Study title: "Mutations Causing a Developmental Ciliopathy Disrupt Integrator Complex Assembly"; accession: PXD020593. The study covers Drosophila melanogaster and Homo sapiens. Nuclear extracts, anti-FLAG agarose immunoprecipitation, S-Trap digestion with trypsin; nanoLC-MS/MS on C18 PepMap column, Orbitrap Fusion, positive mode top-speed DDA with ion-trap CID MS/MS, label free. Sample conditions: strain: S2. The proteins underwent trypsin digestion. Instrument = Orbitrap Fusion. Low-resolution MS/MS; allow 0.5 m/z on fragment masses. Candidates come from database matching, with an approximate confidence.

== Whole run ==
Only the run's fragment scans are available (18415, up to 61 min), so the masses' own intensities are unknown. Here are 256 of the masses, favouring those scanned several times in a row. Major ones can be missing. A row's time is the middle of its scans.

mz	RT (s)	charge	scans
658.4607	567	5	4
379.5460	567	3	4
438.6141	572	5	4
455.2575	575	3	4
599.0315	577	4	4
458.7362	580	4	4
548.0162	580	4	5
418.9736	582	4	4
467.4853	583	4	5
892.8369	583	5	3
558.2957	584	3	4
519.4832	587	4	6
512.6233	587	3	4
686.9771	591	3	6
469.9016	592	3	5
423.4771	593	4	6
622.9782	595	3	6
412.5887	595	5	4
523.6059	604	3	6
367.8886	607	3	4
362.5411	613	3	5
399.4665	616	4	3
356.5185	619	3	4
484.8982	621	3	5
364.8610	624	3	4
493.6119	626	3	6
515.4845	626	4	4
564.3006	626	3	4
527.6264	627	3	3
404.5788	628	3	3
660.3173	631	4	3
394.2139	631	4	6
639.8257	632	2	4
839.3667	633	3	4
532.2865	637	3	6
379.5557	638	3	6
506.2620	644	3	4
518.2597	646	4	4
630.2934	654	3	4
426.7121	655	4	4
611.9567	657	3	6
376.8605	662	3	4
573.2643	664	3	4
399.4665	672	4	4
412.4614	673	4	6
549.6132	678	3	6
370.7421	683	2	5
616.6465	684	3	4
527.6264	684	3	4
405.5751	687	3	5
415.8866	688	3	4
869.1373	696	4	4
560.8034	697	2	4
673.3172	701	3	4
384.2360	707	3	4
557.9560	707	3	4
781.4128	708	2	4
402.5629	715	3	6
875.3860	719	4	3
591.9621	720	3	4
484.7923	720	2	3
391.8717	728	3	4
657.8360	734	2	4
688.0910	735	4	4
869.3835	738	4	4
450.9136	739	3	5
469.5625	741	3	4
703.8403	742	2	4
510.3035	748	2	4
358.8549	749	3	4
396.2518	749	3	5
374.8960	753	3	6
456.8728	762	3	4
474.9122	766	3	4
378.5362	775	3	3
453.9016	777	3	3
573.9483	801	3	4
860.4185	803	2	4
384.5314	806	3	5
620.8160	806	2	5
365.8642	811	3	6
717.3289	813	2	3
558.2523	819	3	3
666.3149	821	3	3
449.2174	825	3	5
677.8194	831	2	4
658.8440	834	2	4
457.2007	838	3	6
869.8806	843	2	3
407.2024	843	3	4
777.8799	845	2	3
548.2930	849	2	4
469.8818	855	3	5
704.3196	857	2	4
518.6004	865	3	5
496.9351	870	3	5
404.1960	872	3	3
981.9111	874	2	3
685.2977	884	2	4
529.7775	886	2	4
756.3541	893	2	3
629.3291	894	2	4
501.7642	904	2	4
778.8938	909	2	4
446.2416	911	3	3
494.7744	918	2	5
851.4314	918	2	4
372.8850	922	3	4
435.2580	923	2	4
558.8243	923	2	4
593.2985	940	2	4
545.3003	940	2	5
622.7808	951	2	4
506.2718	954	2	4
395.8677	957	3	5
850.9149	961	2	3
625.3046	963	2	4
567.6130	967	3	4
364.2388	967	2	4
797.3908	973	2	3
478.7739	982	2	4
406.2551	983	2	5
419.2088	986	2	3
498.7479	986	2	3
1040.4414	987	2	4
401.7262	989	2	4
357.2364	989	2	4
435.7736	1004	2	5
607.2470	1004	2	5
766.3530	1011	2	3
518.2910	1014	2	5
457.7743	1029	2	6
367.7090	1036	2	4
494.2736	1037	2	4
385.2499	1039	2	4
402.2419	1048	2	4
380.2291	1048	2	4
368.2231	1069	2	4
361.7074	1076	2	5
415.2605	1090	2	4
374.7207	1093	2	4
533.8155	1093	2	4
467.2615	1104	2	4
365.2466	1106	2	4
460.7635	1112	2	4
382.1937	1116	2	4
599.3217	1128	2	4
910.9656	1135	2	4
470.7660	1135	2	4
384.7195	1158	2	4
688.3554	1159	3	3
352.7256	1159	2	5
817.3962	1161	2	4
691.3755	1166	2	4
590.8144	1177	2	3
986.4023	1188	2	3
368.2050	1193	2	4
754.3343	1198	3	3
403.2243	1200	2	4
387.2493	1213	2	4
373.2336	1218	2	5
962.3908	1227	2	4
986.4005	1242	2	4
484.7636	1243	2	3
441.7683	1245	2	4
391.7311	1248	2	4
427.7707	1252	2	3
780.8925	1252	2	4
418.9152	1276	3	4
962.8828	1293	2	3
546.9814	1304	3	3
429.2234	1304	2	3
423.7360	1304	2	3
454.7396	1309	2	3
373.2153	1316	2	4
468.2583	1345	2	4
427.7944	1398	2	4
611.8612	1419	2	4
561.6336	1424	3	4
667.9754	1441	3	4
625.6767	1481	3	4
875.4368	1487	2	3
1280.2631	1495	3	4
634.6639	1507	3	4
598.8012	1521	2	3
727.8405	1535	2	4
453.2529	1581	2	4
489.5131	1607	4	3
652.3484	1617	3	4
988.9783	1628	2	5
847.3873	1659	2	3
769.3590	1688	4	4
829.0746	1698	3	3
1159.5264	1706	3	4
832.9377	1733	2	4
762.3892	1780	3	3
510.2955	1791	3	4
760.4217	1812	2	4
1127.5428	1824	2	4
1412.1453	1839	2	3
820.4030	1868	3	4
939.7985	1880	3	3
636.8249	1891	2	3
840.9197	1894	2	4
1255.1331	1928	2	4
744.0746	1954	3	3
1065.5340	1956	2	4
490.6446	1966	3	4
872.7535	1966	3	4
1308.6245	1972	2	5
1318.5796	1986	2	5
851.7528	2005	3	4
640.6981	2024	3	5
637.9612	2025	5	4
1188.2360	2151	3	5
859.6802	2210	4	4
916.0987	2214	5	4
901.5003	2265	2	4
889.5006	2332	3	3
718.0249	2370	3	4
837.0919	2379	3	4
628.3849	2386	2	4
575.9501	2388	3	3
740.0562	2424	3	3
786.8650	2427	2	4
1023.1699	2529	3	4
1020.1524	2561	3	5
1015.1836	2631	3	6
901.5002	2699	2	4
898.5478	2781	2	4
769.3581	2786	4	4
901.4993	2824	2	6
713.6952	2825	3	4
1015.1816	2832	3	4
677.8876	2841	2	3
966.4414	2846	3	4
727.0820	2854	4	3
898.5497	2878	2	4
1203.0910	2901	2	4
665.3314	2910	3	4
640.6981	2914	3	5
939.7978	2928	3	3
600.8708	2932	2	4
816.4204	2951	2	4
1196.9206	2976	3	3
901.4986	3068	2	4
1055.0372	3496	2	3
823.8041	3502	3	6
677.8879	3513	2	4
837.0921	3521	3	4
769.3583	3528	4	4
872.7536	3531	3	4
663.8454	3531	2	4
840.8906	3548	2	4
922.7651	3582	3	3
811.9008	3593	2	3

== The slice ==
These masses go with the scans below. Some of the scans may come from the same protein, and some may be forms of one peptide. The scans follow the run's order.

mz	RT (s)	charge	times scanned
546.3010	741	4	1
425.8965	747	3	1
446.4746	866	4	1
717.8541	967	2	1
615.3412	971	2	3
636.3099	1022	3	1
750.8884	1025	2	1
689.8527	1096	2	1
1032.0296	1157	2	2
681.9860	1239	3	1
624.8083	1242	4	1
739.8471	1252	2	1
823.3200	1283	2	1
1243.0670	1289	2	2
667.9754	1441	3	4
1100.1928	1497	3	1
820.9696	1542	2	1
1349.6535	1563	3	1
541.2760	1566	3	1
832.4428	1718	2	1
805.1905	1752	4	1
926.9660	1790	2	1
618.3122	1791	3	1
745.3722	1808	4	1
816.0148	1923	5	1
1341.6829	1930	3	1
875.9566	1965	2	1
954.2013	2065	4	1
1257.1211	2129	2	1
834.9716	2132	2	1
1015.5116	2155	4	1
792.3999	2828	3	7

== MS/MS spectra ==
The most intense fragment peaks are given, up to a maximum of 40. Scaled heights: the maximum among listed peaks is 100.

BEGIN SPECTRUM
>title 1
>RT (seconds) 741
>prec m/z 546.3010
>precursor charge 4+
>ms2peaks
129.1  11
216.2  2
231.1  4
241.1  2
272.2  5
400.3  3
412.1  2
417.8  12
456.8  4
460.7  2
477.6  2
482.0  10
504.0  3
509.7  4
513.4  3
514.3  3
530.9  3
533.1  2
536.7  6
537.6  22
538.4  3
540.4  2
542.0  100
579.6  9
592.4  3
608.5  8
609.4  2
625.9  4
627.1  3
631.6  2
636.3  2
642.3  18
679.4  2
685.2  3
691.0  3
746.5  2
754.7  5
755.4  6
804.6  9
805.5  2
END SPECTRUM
Peptide: EETSKVEEERPKLNLKPR (prob. 99%)
Assignments:
mz,ion
231.1,a(2)
241.1,b(2)-H2O
272.2,y(2)
400.3,y(3)
417.8,y(10)^3
482.0,b(12)^3
513.4,y(4)
542.0,parent-H2O^4
579.6,y(14)^3
625.9,y(10)^2
642.3,y(16)^3
804.6,y(13)^2

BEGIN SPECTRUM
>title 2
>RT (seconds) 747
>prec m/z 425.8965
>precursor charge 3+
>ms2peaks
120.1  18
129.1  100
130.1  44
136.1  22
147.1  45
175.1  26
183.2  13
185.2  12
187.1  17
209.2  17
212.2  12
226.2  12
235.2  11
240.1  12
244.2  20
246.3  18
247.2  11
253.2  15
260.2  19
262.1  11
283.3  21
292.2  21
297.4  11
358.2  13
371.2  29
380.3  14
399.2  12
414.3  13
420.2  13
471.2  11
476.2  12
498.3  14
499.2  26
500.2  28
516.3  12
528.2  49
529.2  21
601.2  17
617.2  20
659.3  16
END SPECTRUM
Peptide: none found

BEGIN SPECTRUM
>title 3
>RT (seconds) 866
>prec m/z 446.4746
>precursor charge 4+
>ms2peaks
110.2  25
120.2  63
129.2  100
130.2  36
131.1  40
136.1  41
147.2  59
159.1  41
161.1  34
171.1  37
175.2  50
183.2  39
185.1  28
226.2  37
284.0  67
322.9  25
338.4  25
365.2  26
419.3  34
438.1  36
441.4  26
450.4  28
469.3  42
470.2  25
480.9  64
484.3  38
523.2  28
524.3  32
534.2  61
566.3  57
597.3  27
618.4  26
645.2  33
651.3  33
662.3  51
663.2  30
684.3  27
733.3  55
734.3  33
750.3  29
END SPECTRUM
Peptide: VQHFADDSQASLSLHK (prob. 90%)
Assignments:
mz,ion
110.2,immonium H
120.2,immonium F
129.2,y(1)-H2O
147.2,y(1)
183.2,b(3)^2
284.0,y(2)
365.2,b(3)
484.3,y(4)
597.3,y(5)
684.3,y(6)
750.3,b(14)^2

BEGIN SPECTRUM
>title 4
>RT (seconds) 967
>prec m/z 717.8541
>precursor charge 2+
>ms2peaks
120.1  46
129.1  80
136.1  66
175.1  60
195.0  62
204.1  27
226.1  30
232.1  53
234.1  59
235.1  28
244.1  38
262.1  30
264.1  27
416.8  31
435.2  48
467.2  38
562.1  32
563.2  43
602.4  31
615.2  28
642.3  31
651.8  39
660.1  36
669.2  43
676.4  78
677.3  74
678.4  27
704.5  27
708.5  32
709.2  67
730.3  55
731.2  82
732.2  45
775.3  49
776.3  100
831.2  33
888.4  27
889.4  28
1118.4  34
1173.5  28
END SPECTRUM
Peptide: TSQN[Deamidated]DLVLQSSNK (prob. 90%)
Assignments:
mz,ion
129.1,y(1)-H2O
435.2,y(4)
563.2,y(5)
615.2,y(11)-H2O^2 or y(11)-NH3^2
660.1,b(6)
676.4,y(6)
708.5,parent-H2O^2
775.3,y(7)
888.4,y(8)
1118.4,y(10)

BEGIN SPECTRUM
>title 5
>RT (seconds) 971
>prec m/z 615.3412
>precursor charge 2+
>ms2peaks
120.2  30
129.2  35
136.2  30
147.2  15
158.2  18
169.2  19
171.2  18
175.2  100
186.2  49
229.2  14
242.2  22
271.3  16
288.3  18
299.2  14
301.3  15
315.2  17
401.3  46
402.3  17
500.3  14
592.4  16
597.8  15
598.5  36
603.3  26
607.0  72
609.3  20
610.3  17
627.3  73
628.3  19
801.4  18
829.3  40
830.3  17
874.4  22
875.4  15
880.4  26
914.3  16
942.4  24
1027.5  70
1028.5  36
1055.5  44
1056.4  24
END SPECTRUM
Peptide: GQFNRPELLR (prob. 99%)
Assignments:
mz,ion
120.2,immonium F
158.2,a(2) or y(1)-NH3
169.2,b(2)-NH3
175.2,y(1)
186.2,b(2)
271.3,y(2)-NH3
288.3,y(2)
315.2,b(3)-H2O
401.3,y(3)
402.3,y(3) M+1
603.3,b(5)
609.3,y(5)-H2O
627.3,y(5)
628.3,y(5) M+1
829.3,b(7)
830.3,b(7) M+1
942.4,b(8)
1055.5,b(9)
1056.4,b(9) M+1

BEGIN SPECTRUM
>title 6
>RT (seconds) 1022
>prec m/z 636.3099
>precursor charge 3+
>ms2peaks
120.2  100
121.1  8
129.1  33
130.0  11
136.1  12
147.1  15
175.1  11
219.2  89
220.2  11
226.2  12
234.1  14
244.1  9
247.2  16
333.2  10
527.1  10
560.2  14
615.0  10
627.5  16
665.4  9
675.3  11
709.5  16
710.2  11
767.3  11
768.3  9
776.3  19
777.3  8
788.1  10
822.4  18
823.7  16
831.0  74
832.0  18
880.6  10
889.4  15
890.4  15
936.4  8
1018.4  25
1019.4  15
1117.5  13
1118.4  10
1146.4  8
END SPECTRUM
Peptide: FVGADGNEVELTDEQRK (prob. 99%)
Assignments:
mz,ion
120.2,immonium F
129.1,y(1)-H2O
147.1,y(1)
219.2,a(2)
247.2,b(2)
560.2,y(4)
665.4,b(13)-H2O^2
675.3,y(5)
709.5,y(12)^2
767.3,y(13)^2
776.3,y(6)
777.3,y(6) M+1
831.0,y(15)^2
880.6,y(16)^2
889.4,y(7) or b(9)
1018.4,y(8) or b(10)
1117.5,y(9)
1118.4,y(9) M+1

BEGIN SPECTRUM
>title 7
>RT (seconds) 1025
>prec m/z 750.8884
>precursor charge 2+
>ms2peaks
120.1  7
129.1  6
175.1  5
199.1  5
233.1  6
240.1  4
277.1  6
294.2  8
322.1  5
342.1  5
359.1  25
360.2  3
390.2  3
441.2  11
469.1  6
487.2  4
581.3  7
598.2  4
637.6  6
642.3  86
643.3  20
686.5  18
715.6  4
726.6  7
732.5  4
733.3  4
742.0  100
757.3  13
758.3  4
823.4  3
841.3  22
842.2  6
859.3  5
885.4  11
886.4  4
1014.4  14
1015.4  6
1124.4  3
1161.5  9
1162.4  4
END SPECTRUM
Peptide: EPLFEKDPSVPSR (prob. 99%)
Assignments:
mz,ion
120.1,immonium F
175.1,y(1)
199.1,a(2)
322.1,b(3)-H2O
342.1,y(3)-NH3
359.1,y(3)
360.2,y(3) M+1
441.2,y(4)-NH3
469.1,b(4)-H2O
487.2,b(4)
581.3,y(10)^2
598.2,b(5)-H2O
642.3,y(6)
643.3,y(6) M+1
686.5,y(12)^2
742.0,parent-H2O^2
757.3,y(7)
758.3,y(7) M+1
841.3,b(7)-H2O
859.3,b(7)
885.4,y(8)
886.4,y(8) M+1
1014.4,y(9)
1124.4,b(10)-H2O
1161.5,y(10)
1162.4,y(10) M+1

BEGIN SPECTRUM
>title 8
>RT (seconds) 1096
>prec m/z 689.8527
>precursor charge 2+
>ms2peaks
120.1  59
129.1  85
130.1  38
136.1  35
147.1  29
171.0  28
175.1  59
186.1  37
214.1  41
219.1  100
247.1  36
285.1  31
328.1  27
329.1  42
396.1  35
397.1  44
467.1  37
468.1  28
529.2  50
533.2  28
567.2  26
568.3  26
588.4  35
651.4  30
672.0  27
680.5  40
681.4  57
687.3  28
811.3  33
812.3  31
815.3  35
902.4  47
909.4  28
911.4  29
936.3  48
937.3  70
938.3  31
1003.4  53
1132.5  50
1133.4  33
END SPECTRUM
Peptide: FVETSQVNALDR (prob. 98%)
Assignments:
mz,ion
175.1,y(1)
219.1,a(2)
247.1,b(2)
567.2,y(10)^2
588.4,y(5)
680.5,parent-H2O^2
687.3,y(6)
815.3,y(7)
902.4,y(8)
1003.4,y(9)
1132.5,y(10)
1133.4,y(10) M+1

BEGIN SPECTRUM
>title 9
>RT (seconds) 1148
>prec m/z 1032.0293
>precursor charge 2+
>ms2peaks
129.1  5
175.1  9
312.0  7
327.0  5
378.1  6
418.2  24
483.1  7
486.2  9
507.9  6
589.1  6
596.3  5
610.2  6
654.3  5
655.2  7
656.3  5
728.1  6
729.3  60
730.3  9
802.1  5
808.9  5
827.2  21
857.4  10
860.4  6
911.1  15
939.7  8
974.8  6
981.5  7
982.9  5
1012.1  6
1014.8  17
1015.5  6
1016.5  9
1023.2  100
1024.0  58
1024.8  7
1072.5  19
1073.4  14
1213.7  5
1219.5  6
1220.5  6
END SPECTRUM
Peptide: QGGTSSLNVFGSAKPVDTAAR (prob. 99%)
Assignments:
mz,ion
175.1,y(1)
327.0,b(4)-NH3
418.2,y(4)
610.2,y(12)^2
729.3,y(7)
730.3,y(7) M+1
827.2,b(9)-NH3
857.4,y(8)
860.4,y(17)^2
911.1,y(18)^2
939.7,y(19)^2
1023.2,parent-H2O^2
1024.0,parent-NH3^2
1072.5,y(11)
1073.4,y(11) M+1
1219.5,y(12)

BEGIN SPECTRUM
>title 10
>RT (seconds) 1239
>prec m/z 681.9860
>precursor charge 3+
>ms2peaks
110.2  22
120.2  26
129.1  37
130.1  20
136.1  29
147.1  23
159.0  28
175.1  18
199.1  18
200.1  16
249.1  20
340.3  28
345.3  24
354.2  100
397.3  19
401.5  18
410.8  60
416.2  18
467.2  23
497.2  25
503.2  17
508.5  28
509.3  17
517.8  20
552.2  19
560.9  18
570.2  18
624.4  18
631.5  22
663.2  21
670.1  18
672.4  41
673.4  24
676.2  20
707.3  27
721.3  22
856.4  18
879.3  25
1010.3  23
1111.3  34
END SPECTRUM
Peptide: HSLMTHLLTMTDNSDAEK (prob. 90%)
Assignments:
mz,ion
129.1,y(1)-H2O
147.1,y(1)
354.2,b(6)^2
410.8,b(7)^2
467.2,b(8)^2
517.8,b(9)^2
552.2,b(5)-H2O
570.2,b(5)
663.2,y(6)
676.2,parent-H2O^3
707.3,b(6)
879.3,y(8)
1010.3,y(9)
1111.3,y(10)

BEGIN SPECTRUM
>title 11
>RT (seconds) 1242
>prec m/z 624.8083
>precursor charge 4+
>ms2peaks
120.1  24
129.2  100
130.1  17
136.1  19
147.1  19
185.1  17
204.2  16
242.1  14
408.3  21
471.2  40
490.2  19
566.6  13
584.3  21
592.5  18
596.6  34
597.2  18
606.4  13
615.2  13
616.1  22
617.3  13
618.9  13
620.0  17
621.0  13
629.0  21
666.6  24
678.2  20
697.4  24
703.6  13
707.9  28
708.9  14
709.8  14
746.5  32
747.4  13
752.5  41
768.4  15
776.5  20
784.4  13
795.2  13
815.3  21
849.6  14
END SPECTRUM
Peptide: LKEELANFHGQVAMLHDEMQR (prob. 99%)
Assignments:
mz,ion
120.1,immonium F
242.1,b(2)
408.3,y(6)^2
615.2,y(10)^2
629.0,y(16)^3
666.6,y(17)^3 or b(6)-H2O
678.2,y(5)
707.9,y(12)^2
746.5,y(19)-H2O^3
752.5,y(19)^3
795.2,y(20)^3
815.3,y(6)

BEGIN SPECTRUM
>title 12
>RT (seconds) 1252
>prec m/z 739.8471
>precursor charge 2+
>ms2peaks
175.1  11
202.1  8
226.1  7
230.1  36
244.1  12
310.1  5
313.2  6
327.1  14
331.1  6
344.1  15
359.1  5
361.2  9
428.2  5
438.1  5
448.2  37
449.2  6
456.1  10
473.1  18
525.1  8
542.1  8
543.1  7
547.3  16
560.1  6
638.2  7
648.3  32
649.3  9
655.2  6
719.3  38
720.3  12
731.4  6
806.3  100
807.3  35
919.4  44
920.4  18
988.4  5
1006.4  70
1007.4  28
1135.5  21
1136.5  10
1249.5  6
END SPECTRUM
Peptide: NDNESLSATVSWR (prob. 99%)
Assignments:
mz,ion
175.1,y(1)
202.1,a(2)
230.1,b(2)
327.1,b(3)-NH3
344.1,b(3)
361.2,y(2)
448.2,y(3)
449.2,y(3) M+1
456.1,b(4)-NH3
473.1,b(4)
542.1,b(5)-H2O
547.3,y(4)
560.1,b(5)
648.3,y(5)
649.3,y(5) M+1
655.2,b(6)-H2O
719.3,y(6)
720.3,y(6) M+1
806.3,y(7)
807.3,y(7) M+1
919.4,y(8)
920.4,y(8) M+1
988.4,y(9)-H2O
1006.4,y(9)
1007.4,y(9) M+1
1135.5,y(10)
1136.5,y(10) M+1
1249.5,y(11)

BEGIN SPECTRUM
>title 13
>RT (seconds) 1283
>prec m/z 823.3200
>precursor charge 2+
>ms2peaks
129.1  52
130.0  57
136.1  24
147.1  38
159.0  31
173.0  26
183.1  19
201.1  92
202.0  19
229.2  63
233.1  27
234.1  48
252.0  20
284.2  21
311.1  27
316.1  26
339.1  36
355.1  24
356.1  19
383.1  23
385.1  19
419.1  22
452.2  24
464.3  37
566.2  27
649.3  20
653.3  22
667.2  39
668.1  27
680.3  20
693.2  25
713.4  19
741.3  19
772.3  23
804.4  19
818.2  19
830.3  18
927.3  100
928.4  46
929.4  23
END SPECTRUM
Peptide: no confident match

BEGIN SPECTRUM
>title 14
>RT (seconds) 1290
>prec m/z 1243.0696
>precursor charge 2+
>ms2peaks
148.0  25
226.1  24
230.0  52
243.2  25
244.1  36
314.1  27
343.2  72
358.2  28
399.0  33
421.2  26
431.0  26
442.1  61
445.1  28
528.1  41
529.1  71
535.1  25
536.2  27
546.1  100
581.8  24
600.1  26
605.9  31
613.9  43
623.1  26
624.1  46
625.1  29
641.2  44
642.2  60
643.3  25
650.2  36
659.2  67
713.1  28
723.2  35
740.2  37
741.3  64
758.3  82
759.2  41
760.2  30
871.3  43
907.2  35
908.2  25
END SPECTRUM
Peptide: TSQNDLVLQSSNKYSGLDNEGSE (prob. 99%)
Assignments:
mz,ion
148.0,y(1)
421.2,y(4)
431.0,b(4)
528.1,b(5)-H2O
529.1,b(5)-NH3
535.1,y(5)
546.1,b(5)
641.2,b(6)-H2O
642.2,b(6)-NH3
643.3,b(6)-NH3 M+1
650.2,y(6)
659.2,b(6)
741.3,b(7)-NH3
758.3,b(7)
759.2,b(7) M+1
871.3,b(8)
907.2,y(9)
908.2,y(9) M+1

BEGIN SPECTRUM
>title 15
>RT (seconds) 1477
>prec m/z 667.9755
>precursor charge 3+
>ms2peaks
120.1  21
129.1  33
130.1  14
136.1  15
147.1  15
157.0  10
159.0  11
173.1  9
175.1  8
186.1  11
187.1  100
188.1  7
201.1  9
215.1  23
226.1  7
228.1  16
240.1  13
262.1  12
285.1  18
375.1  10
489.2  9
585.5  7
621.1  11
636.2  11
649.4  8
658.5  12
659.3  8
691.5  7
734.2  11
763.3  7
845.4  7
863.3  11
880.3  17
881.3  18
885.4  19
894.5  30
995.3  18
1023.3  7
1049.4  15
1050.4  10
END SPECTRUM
Peptide: TIEFEKC[Carbamidomethyl]DVDEFNLDK (prob. 99%)
Assignments:
mz,ion
120.1,immonium F
129.1,y(1)-H2O
147.1,y(1)
187.1,a(2)
215.1,b(2)
262.1,y(2)
375.1,y(3)
489.2,y(4)
636.2,y(5)
863.3,y(7)-NH3
880.3,y(7)
885.4,y(14)-H2O^2
894.5,y(14)^2
1023.3,b(8)

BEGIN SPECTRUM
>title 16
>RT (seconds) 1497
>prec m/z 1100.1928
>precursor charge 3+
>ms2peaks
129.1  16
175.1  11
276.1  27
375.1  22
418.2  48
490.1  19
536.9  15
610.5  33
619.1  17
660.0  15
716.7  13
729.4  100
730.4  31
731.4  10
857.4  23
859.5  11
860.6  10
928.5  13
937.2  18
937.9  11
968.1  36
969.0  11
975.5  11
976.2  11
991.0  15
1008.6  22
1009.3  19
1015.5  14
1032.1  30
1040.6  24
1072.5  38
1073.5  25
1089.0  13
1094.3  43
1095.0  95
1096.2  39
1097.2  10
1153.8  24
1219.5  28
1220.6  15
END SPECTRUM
Against scan 9, this peptide measures about 1235.51 Da heavier. Recurring here: scan 9's y(1), y(4), y(7), y(8), y(11), y(12) and y(12)^2.
Peptide: C[Carbamidomethyl]DVDEFNLDKQGGTSSLNVFGSAKPVDTAAR (prob. 99%)
Assignments:
mz,ion
175.1,y(1)
276.1,b(2)
375.1,b(3)
418.2,y(4)
490.1,b(4)
536.9,y(11)^2
610.5,y(12)^2
619.1,b(5)
660.0,y(13)^2
729.4,y(7)
730.4,y(7) M+1
857.4,y(8)
928.5,y(9)
937.2,y(27)^3
968.1,y(20)^2
975.5,y(28)^3 or b(8)-H2O
991.0,b(18)^2
1008.6,y(29)^3
1015.5,y(10)
1032.1,y(21)^2
1040.6,b(19)^2
1072.5,y(11)
1073.5,y(11) M+1
1094.3,parent-H2O^3
1153.8,y(23)^2
1219.5,y(12)
1220.6,y(12) M+1

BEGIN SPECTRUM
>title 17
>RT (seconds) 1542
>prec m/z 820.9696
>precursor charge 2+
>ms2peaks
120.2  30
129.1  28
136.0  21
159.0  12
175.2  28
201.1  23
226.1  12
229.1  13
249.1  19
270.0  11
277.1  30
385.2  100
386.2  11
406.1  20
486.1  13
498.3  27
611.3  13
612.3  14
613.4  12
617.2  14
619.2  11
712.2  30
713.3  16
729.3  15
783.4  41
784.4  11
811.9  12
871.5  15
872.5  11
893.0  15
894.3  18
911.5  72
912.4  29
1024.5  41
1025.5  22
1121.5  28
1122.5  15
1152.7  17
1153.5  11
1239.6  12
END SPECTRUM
Peptide: ISSNSQIQATLLPIR (prob. 99%)
Assignments:
mz,ion
175.2,y(1)
201.1,b(2)
270.0,b(3)-H2O
385.2,y(3)
386.2,y(3) M+1
498.3,y(4)
611.3,y(5)
617.2,b(6)
712.2,y(6) or b(7)-H2O
783.4,y(7)
784.4,y(7) M+1
811.9,parent-H2O^2
911.5,y(8)
1024.5,y(9)
1025.5,y(9) M+1
1152.7,y(10)
1153.5,y(10) M+1
1239.6,y(11)

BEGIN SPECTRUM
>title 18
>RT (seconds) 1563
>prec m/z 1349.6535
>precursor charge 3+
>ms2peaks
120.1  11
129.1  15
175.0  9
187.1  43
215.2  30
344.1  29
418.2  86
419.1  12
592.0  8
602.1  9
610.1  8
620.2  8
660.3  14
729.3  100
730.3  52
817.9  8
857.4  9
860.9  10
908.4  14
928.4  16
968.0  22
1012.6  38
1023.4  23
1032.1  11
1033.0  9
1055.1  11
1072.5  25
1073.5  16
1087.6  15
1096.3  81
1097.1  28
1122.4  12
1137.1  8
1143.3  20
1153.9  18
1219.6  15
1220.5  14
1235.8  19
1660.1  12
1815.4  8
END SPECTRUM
Peptide: TIEFEKC[Carbamidomethyl]DVDEFNLDKQGGTSSLNVFGSAKPVDTAAR isolated at M+1 (prob. 85%)
Assignments:
mz,ion
120.1,immonium F
175.0,y(1)
187.1,a(2)
215.2,b(2)
344.1,b(3)
418.2,y(4)
419.1,y(4) M+1
620.2,b(5)
660.3,y(13)^2
729.3,y(7)
730.3,y(7) M+1
857.4,y(8)
860.9,y(17)^2
908.4,b(7)
928.4,y(9) or b(15)^2
968.0,y(20)^2
1023.4,b(8)
1032.1,y(21)^2
1072.5,y(11)
1073.5,y(11) M+1
1096.3,y(22)^2
1122.4,b(9)
1143.3,y(32)^3
1153.9,y(23)^2
1219.6,y(12)

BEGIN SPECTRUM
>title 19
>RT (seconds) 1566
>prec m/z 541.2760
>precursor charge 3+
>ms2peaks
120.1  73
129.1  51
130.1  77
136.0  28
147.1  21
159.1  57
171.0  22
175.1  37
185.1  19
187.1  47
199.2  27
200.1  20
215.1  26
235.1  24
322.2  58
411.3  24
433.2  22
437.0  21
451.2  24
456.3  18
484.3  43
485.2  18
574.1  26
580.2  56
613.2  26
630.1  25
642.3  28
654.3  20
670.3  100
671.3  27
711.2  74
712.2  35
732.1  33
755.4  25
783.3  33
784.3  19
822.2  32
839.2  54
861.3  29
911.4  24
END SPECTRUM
Peptide: LRDVWLQMEEFR (prob. 99%)
Assignments:
mz,ion
120.1,immonium F
136.0,b(2)^2
159.1,immonium W
175.1,y(1)
322.2,y(2)
411.3,y(6)-H2O^2
433.2,y(3)-H2O
451.2,y(3)
456.3,b(7)^2 or a(4)
484.3,b(4)
485.2,b(4) M+1
580.2,y(4)
670.3,b(5)
671.3,b(5) M+1
711.2,y(5)
712.2,y(5) M+1
755.4,y(11)^2 or a(6)
783.3,b(6)
784.3,b(6) M+1
839.2,y(6)
911.4,b(7)

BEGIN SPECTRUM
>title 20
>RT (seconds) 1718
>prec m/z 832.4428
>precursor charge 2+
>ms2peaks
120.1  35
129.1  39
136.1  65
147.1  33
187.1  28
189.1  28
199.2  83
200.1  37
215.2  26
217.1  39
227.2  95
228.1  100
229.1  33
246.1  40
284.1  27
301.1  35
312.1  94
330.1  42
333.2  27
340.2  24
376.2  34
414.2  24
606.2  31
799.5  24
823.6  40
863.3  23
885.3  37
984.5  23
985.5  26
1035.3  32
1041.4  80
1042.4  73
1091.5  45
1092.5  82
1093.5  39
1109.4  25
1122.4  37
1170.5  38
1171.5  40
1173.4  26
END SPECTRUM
Peptide: LLLTTSGDGTVC[Carbamidomethyl]IWK (prob. 99%)
Assignments:
mz,ion
129.1,y(1)-H2O
147.1,y(1)
199.2,a(2)
227.2,b(2)
312.1,a(3)
333.2,y(2)
340.2,b(3)
606.2,y(4)
823.6,parent-H2O^2
863.3,y(7)
1035.3,y(9)
1122.4,y(10)

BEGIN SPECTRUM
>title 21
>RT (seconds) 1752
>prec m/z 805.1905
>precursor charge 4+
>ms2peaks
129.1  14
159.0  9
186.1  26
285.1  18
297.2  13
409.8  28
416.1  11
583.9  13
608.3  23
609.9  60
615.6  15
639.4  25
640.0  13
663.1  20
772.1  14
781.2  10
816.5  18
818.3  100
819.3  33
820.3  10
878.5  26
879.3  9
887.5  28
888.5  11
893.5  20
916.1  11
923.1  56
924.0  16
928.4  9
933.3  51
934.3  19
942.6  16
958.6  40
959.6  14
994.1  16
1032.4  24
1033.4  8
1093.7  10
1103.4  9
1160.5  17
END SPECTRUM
Peptide: ANVPAKPLFEVLKPPATAAAAGAVDPLGGMTSR (prob. 90%)
Assignments:
mz,ion
186.1,b(2)
285.1,b(3)
409.8,y(8)^2
583.9,b(11)^2
608.3,y(6)
639.4,b(19)^3
663.1,b(20)^3
818.3,y(8)
819.3,y(8) M+1
878.5,b(17)-H2O^2
887.5,b(17)^2
923.1,b(18)^2
933.3,y(9)
934.3,y(9) M+1
958.6,b(19)^2
994.1,b(20)^2
1032.4,y(10)
1033.4,y(10) M+1
1093.7,b(23)^2
1103.4,y(11)
1160.5,y(12)

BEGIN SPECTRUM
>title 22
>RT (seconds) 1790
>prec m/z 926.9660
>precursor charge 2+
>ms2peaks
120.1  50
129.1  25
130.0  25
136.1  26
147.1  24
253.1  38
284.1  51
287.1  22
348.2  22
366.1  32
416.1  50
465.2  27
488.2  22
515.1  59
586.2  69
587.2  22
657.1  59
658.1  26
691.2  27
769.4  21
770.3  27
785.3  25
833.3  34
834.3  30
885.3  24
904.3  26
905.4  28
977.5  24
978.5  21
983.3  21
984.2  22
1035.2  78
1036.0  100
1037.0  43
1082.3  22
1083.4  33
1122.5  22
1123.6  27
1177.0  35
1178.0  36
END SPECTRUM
Peptide: HDIVMSAIYSFTGVQGK (prob. 90%)
Assignments:
mz,ion
120.1,immonium F
129.1,y(1)-H2O
136.1,immonium Y
147.1,y(1)
253.1,b(2)
348.2,b(3)-H2O
366.1,b(3)
465.2,b(4)
488.2,y(5)
586.2,y(11)^2

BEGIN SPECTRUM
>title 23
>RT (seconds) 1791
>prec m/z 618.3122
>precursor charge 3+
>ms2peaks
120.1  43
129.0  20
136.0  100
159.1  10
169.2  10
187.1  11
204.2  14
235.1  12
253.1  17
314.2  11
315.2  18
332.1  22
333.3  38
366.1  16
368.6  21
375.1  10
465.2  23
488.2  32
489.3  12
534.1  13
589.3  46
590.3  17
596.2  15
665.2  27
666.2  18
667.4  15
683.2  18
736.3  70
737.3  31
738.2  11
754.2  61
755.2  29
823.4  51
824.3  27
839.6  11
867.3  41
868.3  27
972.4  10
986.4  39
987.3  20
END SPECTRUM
Same neutral mass as scan 22, at another charge and at about the same time. The peaks in common include scan 22's b(2), b(3), b(4) and y(5).
Peptide: HDIVMSAIYSFTGVQGK (prob. 99%)
Assignments:
mz,ion
120.1,immonium F
129.0,y(1)-H2O
136.0,immonium Y
187.1,y(2)-NH3
204.2,y(2)
253.1,b(2)
315.2,y(3)-NH3
332.1,y(3)
366.1,b(3)
368.6,y(7)^2 or b(7)-H2O^2
465.2,b(4)
488.2,y(5)
489.3,y(5) M+1
589.3,y(6)
590.3,y(6) M+1
596.2,b(5)
665.2,b(6)-H2O
683.2,b(6) or b(12)^2
736.3,y(7)
737.3,y(7) M+1
754.2,b(7)
755.2,b(7) M+1
823.4,y(8)
824.3,y(8) M+1
867.3,b(8)
868.3,b(8) M+1
986.4,y(9)
987.3,y(9) M+1

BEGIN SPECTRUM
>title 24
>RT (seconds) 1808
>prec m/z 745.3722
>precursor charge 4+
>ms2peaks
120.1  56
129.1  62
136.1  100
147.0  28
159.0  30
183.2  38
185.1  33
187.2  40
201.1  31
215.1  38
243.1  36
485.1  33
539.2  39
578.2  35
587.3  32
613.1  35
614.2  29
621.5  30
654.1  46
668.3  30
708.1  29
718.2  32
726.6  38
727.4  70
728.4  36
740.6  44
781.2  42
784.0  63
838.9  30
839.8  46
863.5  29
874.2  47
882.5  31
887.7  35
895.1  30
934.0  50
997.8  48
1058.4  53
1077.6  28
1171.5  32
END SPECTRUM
Peptide: KIYPDYYDIIQNPIDMNTIEHNIR (prob. 90%)
Assignments:
mz,ion
136.1,immonium Y
485.1,y(12)^3 or b(4)-NH3
539.2,y(4)
668.3,y(5)
726.6,y(12)^2
781.2,y(6)
784.0,y(13)^2
838.9,y(14)-H2O^2
882.5,y(7)
1058.4,b(8)
1171.5,b(9)

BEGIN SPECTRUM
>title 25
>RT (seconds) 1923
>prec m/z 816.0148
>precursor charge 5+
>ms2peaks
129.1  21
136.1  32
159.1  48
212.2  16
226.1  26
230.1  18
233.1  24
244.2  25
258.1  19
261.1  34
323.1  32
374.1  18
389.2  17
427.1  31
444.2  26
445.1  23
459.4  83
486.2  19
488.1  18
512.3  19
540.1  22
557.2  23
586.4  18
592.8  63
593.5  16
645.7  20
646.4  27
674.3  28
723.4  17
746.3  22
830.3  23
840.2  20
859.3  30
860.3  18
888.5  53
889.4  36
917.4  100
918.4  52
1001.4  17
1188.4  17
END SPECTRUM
Peptide: QEWIVEDTIGNWWRPNFEPPQYPYIPPHITKPK (prob. 90%)
Assignments:
mz,ion
129.1,y(1)-H2O
136.1,immonium Y
159.1,immonium W
226.1,y(2)-H2O
230.1,a(2)
244.2,y(2)
258.1,b(2)
427.1,b(3)-NH3
444.2,b(3)
459.4,y(8)^2
540.1,b(4)-NH3
557.2,b(4)
586.4,y(5)
723.4,y(6)
840.2,y(14)^2
888.5,y(15)^2
917.4,y(8)
918.4,y(8) M+1
1001.4,b(8)

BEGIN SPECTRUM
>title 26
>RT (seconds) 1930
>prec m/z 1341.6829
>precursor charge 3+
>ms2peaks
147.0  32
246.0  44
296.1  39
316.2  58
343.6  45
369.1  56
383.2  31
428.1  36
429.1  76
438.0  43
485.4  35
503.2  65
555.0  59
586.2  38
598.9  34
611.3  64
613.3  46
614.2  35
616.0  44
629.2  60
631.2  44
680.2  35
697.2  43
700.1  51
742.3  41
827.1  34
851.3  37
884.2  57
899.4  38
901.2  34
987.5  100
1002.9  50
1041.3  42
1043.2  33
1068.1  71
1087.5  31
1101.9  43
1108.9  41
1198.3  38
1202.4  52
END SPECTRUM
Peptide: ILSDISLPATSAITVQQAQQEQLQEEDVEQVQQEVK (prob. 90%)
Assignments:
mz,ion
147.0,y(1)
246.0,y(2)
296.1,b(3)-H2O
429.1,b(4)
503.2,y(4)
629.2,b(6)
631.2,y(5)
742.3,b(7)
987.5,y(8)

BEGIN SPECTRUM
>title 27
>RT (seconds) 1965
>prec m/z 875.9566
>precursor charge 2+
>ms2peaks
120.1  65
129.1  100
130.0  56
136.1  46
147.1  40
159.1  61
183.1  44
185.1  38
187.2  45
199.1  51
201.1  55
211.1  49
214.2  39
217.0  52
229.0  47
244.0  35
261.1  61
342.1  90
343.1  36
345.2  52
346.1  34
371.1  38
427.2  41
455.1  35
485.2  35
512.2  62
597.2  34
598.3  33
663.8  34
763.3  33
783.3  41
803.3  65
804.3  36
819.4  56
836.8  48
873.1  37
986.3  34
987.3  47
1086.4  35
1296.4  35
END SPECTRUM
Peptide: IPMLGIC[Carbamidomethyl]YGMQLINK (prob. 99%)
Assignments:
mz,ion
129.1,y(1)-H2O
136.1,immonium Y
147.1,y(1)
183.1,a(2)
211.1,b(2)
261.1,y(2)
342.1,b(3)
427.2,a(4)
455.1,b(4)
512.2,b(5)
803.3,y(7)
804.3,y(7) M+1
819.4,y(14)^2
1296.4,y(11)

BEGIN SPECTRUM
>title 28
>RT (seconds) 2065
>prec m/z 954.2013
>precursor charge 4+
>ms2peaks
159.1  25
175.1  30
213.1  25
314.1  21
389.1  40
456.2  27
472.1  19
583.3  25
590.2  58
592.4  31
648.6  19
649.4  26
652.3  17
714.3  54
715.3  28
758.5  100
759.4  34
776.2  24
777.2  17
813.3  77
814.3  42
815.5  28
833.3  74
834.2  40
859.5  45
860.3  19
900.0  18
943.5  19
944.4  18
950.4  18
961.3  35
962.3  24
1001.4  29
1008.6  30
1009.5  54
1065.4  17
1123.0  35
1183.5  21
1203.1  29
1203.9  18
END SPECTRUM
Peptide: LMRPTDVPDTGLLC[Carbamidomethyl]DLLWSDPDKDVQGWGENDR (prob. 70%); or IMRPTDVPDTGLLC[Carbamidomethyl]DLLWSDPDKDVQGWGENDR (prob. 25%)
Leucine and isoleucine cannot be told apart here.
Assignments, taking the likeliest candidate:
mz,ion
159.1,immonium W
175.1,y(1)
389.1,y(6)^2
456.2,b(8)^2
590.2,y(5)
592.4,b(11)^2
648.6,b(12)^2
652.3,y(11)^2
714.3,b(6)
715.3,b(6) M+1
758.5,y(13)^2
776.2,y(6)
813.3,b(7)
814.3,b(7) M+1
833.3,y(7)
834.2,y(7) M+1
859.5,y(15)^2
943.5,y(16)-H2O^2 or y(8)-H2O
961.3,y(8)
962.3,y(8) M+1
1001.4,y(26)^3
1009.5,y(17)^2
1065.4,y(18)^2
1123.0,y(19)^2
1183.5,b(11)
1203.1,y(20)^2

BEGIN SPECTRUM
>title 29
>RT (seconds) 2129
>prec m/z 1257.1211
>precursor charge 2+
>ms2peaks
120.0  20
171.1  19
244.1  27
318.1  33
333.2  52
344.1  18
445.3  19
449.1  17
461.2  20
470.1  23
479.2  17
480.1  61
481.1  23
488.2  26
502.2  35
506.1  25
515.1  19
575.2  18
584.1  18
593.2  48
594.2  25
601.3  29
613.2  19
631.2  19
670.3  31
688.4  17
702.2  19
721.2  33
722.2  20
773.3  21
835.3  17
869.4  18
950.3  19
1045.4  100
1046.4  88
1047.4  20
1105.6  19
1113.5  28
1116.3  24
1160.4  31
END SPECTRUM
Peptide: AVSTFLMSLNSSDDPNLQLFGTR (prob. 90%)
Assignments:
mz,ion
120.0,immonium F
171.1,b(2)
333.2,y(3)
480.1,y(4)
481.1,y(4) M+1
488.2,b(5)-H2O
506.1,b(5)
575.2,y(5)-H2O
593.2,y(5)
594.2,y(5) M+1
601.3,b(6)-H2O
721.2,y(6)
722.2,y(6) M+1
773.3,y(14)-H2O^2
950.3,b(9)
1045.4,y(9)
1160.4,y(10)

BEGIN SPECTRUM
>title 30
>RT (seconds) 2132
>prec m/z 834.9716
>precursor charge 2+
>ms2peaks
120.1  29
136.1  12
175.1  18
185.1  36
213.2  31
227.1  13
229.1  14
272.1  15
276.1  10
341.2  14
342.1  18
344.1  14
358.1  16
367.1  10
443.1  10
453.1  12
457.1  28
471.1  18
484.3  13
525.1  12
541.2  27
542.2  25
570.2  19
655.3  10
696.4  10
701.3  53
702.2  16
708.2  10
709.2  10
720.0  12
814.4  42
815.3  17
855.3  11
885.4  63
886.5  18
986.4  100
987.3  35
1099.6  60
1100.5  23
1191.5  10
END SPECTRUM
Peptide: LVEDLLTAIC[Carbamidomethyl]GPLVR (prob. 99%)
Assignments:
mz,ion
175.1,y(1)
185.1,a(2)
213.2,b(2)
342.1,b(3)
443.1,y(8)^2
457.1,b(4)
484.3,y(4)
541.2,y(5)
570.2,b(5)
655.3,a(6) or y(12)-H2O^2
701.3,y(6)
702.2,y(6) M+1
720.0,y(13)-H2O^2
814.4,y(7)
815.3,y(7) M+1
855.3,b(8)
885.4,y(8)
886.5,y(8) M+1
986.4,y(9)
987.3,y(9) M+1
1099.6,y(10)
1100.5,y(10) M+1

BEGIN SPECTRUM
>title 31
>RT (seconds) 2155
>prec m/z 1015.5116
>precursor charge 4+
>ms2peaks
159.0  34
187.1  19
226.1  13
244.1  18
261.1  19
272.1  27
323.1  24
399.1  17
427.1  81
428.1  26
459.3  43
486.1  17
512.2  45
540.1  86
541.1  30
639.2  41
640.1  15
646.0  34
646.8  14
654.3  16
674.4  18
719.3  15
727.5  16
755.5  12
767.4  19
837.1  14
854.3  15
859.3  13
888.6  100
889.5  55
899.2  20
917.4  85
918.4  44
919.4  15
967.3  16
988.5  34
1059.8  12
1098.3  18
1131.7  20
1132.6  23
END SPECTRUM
Against scan 25, the neutral mass is about 17.02 Da lighter. Recurring here: that scan's y(2), y(8), y(8)^2 and y(15)^2. Moved by the same mass: scan 25's b(3) to 427.1, b(4) to 540.1.
Peptide: [Gln->pyro-Glu]-QEWIVEDTIGNWWRPNFEPPQYPYIPPHITKPK (prob. 90%)
Assignments:
mz,ion
159.0,immonium W
187.1,y(3)^2
226.1,y(2)-H2O
244.1,y(2)
399.1,a(3)
427.1,b(3)
428.1,b(3) M+1
459.3,y(8)^2
512.2,a(4)
540.1,b(4)
541.1,b(4) M+1
639.2,b(5)
640.1,b(5) M+1
646.0,y(11)^2
727.5,y(12)^2
888.6,y(15)^2
917.4,y(8)
918.4,y(8) M+1
967.3,b(8)-NH3
988.5,y(24)^3
1059.8,y(26)^3
1132.6,y(19)^2

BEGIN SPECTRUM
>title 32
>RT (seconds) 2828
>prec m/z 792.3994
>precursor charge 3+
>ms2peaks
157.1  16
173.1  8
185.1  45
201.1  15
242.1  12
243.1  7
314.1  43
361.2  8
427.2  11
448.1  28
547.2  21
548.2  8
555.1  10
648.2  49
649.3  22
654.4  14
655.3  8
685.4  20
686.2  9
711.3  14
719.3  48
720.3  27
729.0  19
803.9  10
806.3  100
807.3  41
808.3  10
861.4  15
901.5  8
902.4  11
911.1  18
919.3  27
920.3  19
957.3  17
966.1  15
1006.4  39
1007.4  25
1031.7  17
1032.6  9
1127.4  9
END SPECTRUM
Compared with scan 12, the neutral mass is about 896.50 Da heavier. The peaks in common include that scan's y(2), y(3), y(4), y(5), y(6), y(7), y(8) and y(9).
Peptide: LAELQVDKNDNESLSATVSWR (prob. 99%)
Assignments:
mz,ion
157.1,a(2) or y(1)-H2O
185.1,b(2)
314.1,b(3)
361.2,y(2)
427.2,b(4)
448.1,y(3)
547.2,y(4)
548.2,y(4) M+1
555.1,b(5)
648.2,y(5)
649.3,y(5) M+1
654.4,b(6)
655.3,b(6) M+1
685.4,b(12)^2
719.3,y(6)
720.3,y(6) M+1
729.0,b(13)^2
803.9,y(14)^2
806.3,y(7)
807.3,y(7) M+1
861.4,y(15)^2
901.5,y(8)-H2O
911.1,y(16)^2
919.3,y(8)
920.3,y(8) M+1
966.1,y(17)-H2O^2
1006.4,y(9)
1007.4,y(9) M+1
1031.7,y(18)^2

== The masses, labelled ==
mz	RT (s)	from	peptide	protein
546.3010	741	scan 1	EETSKVEEERPKLNLKPR	eIF4B
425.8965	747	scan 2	no label	-
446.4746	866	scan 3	VQHFADDSQASLSLHK	eIF2Bbeta
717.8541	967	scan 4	TSQN[Deamidated]DLVLQSSNK	eIF4B
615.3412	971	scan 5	GQFNRPELLR	eIF4B
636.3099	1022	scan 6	FVGADGNEVELTDEQRK	Cp190
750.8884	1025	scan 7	EPLFEKDPSVPSR	Cpsf5
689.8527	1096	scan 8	FVETSQVNALDR	Lst8
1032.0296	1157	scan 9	QGGTSSLNVFGSAKPVDTAAR	eIF4B
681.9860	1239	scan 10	HSLMTHLLTMTDNSDAEK	Grip91
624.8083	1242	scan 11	LKEELANFHGQVAMLHDEMQR	Grip91
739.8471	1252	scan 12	NDNESLSATVSWR	eIF4B
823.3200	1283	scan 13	no label	-
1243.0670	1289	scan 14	TSQNDLVLQSSNKYSGLDNEGSE	eIF4B
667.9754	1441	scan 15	TIEFEKC[Carbamidomethyl]DVDEFNLDK	eIF4B
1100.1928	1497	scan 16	C[Carbamidomethyl]DVDEFNLDKQGGTSSLNVFGSAKPVDTAAR	eIF4B
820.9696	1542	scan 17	ISSNSQIQATLLPIR	bur
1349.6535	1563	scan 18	TIEFEKC[Carbamidomethyl]DVDEFNLDKQGGTSSLNVFGSAKPVDTAAR isolated at M+1	eIF4B
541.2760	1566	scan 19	LRDVWLQMEEFR	GH05836p (Q7K5M2)
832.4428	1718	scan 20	LLLTTSGDGTVC[Carbamidomethyl]IWK	Lst8
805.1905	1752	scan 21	ANVPAKPLFEVLKPPATAAAAGAVDPLGGMTSR	mip120
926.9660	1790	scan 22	HDIVMSAIYSFTGVQGK	Grip91
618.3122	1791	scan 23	HDIVMSAIYSFTGVQGK	Grip91
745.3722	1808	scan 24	KIYPDYYDIIQNPIDMNTIEHNIR	polybromo-RA
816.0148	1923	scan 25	QEWIVEDTIGNWWRPNFEPPQYPYIPPHITKPK	Cpsf5
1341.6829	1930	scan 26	ILSDISLPATSAITVQQAQQEQLQEEDVEQVQQEVK	Cp190
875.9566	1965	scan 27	IPMLGIC[Carbamidomethyl]YGMQLINK	bur
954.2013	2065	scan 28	LMRPTDVPDTGLLC[Carbamidomethyl]DLLWSDPDKDVQGWGENDR (I or L uncertain)	flw (or a close relative)
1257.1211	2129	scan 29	AVSTFLMSLNSSDDPNLQLFGTR	Grip91
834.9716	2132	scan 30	LVEDLLTAIC[Carbamidomethyl]GPLVR	Grip91
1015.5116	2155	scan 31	[Gln->pyro-Glu]-QEWIVEDTIGNWWRPNFEPPQYPYIPPHITKPK	Cpsf5
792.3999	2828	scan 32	LAELQVDKNDNESLSATVSWR	eIF4B

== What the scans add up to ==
- Scans 1, 4, 5, 9, 12, 14, 15, 16, 18 and 32: 10 peptides of Eukaryotic initiation factor 4B (eIF4B, Q7PLL3). These scans cover residues 264-281, 290-326, 353-373, 405-414 and 437-459 of its 459 residues.
- Scans 6 and 26: 2 peptides of Centrosome-associated zinc finger protein Cp190 (Cp190, Q24478). These scans cover residues 633-685 of its 1096 residues.
- Scans 7, 25 and 31: 2 peptides of Cleavage and polyadenylation specificity factor subunit 5 (Cpsf5, Q0E8G6). These scans cover residues 61-73 and 147-179 of its 237 residues.
- Scans 8 and 20: 2 peptides of Protein LST8 homolog (Lst8, Q9W328). These scans cover residues 34-45 and 228-242 of its 313 residues.
- Scans 10, 11, 22, 23, 29 and 30: 5 peptides of Gamma-tubulin complex component 3 (Grip91, Q9XYP8). These scans cover residues 109-126, 230-246, 312-332, 409-423 and 851-873 of its 917 residues.
- Scans 17 and 27: 2 peptides of GMP synthase (glutamine-hydrolyzing) (bur, Q8WSN4). These scans cover residues 89-103 and 490-504 of its 720 residues.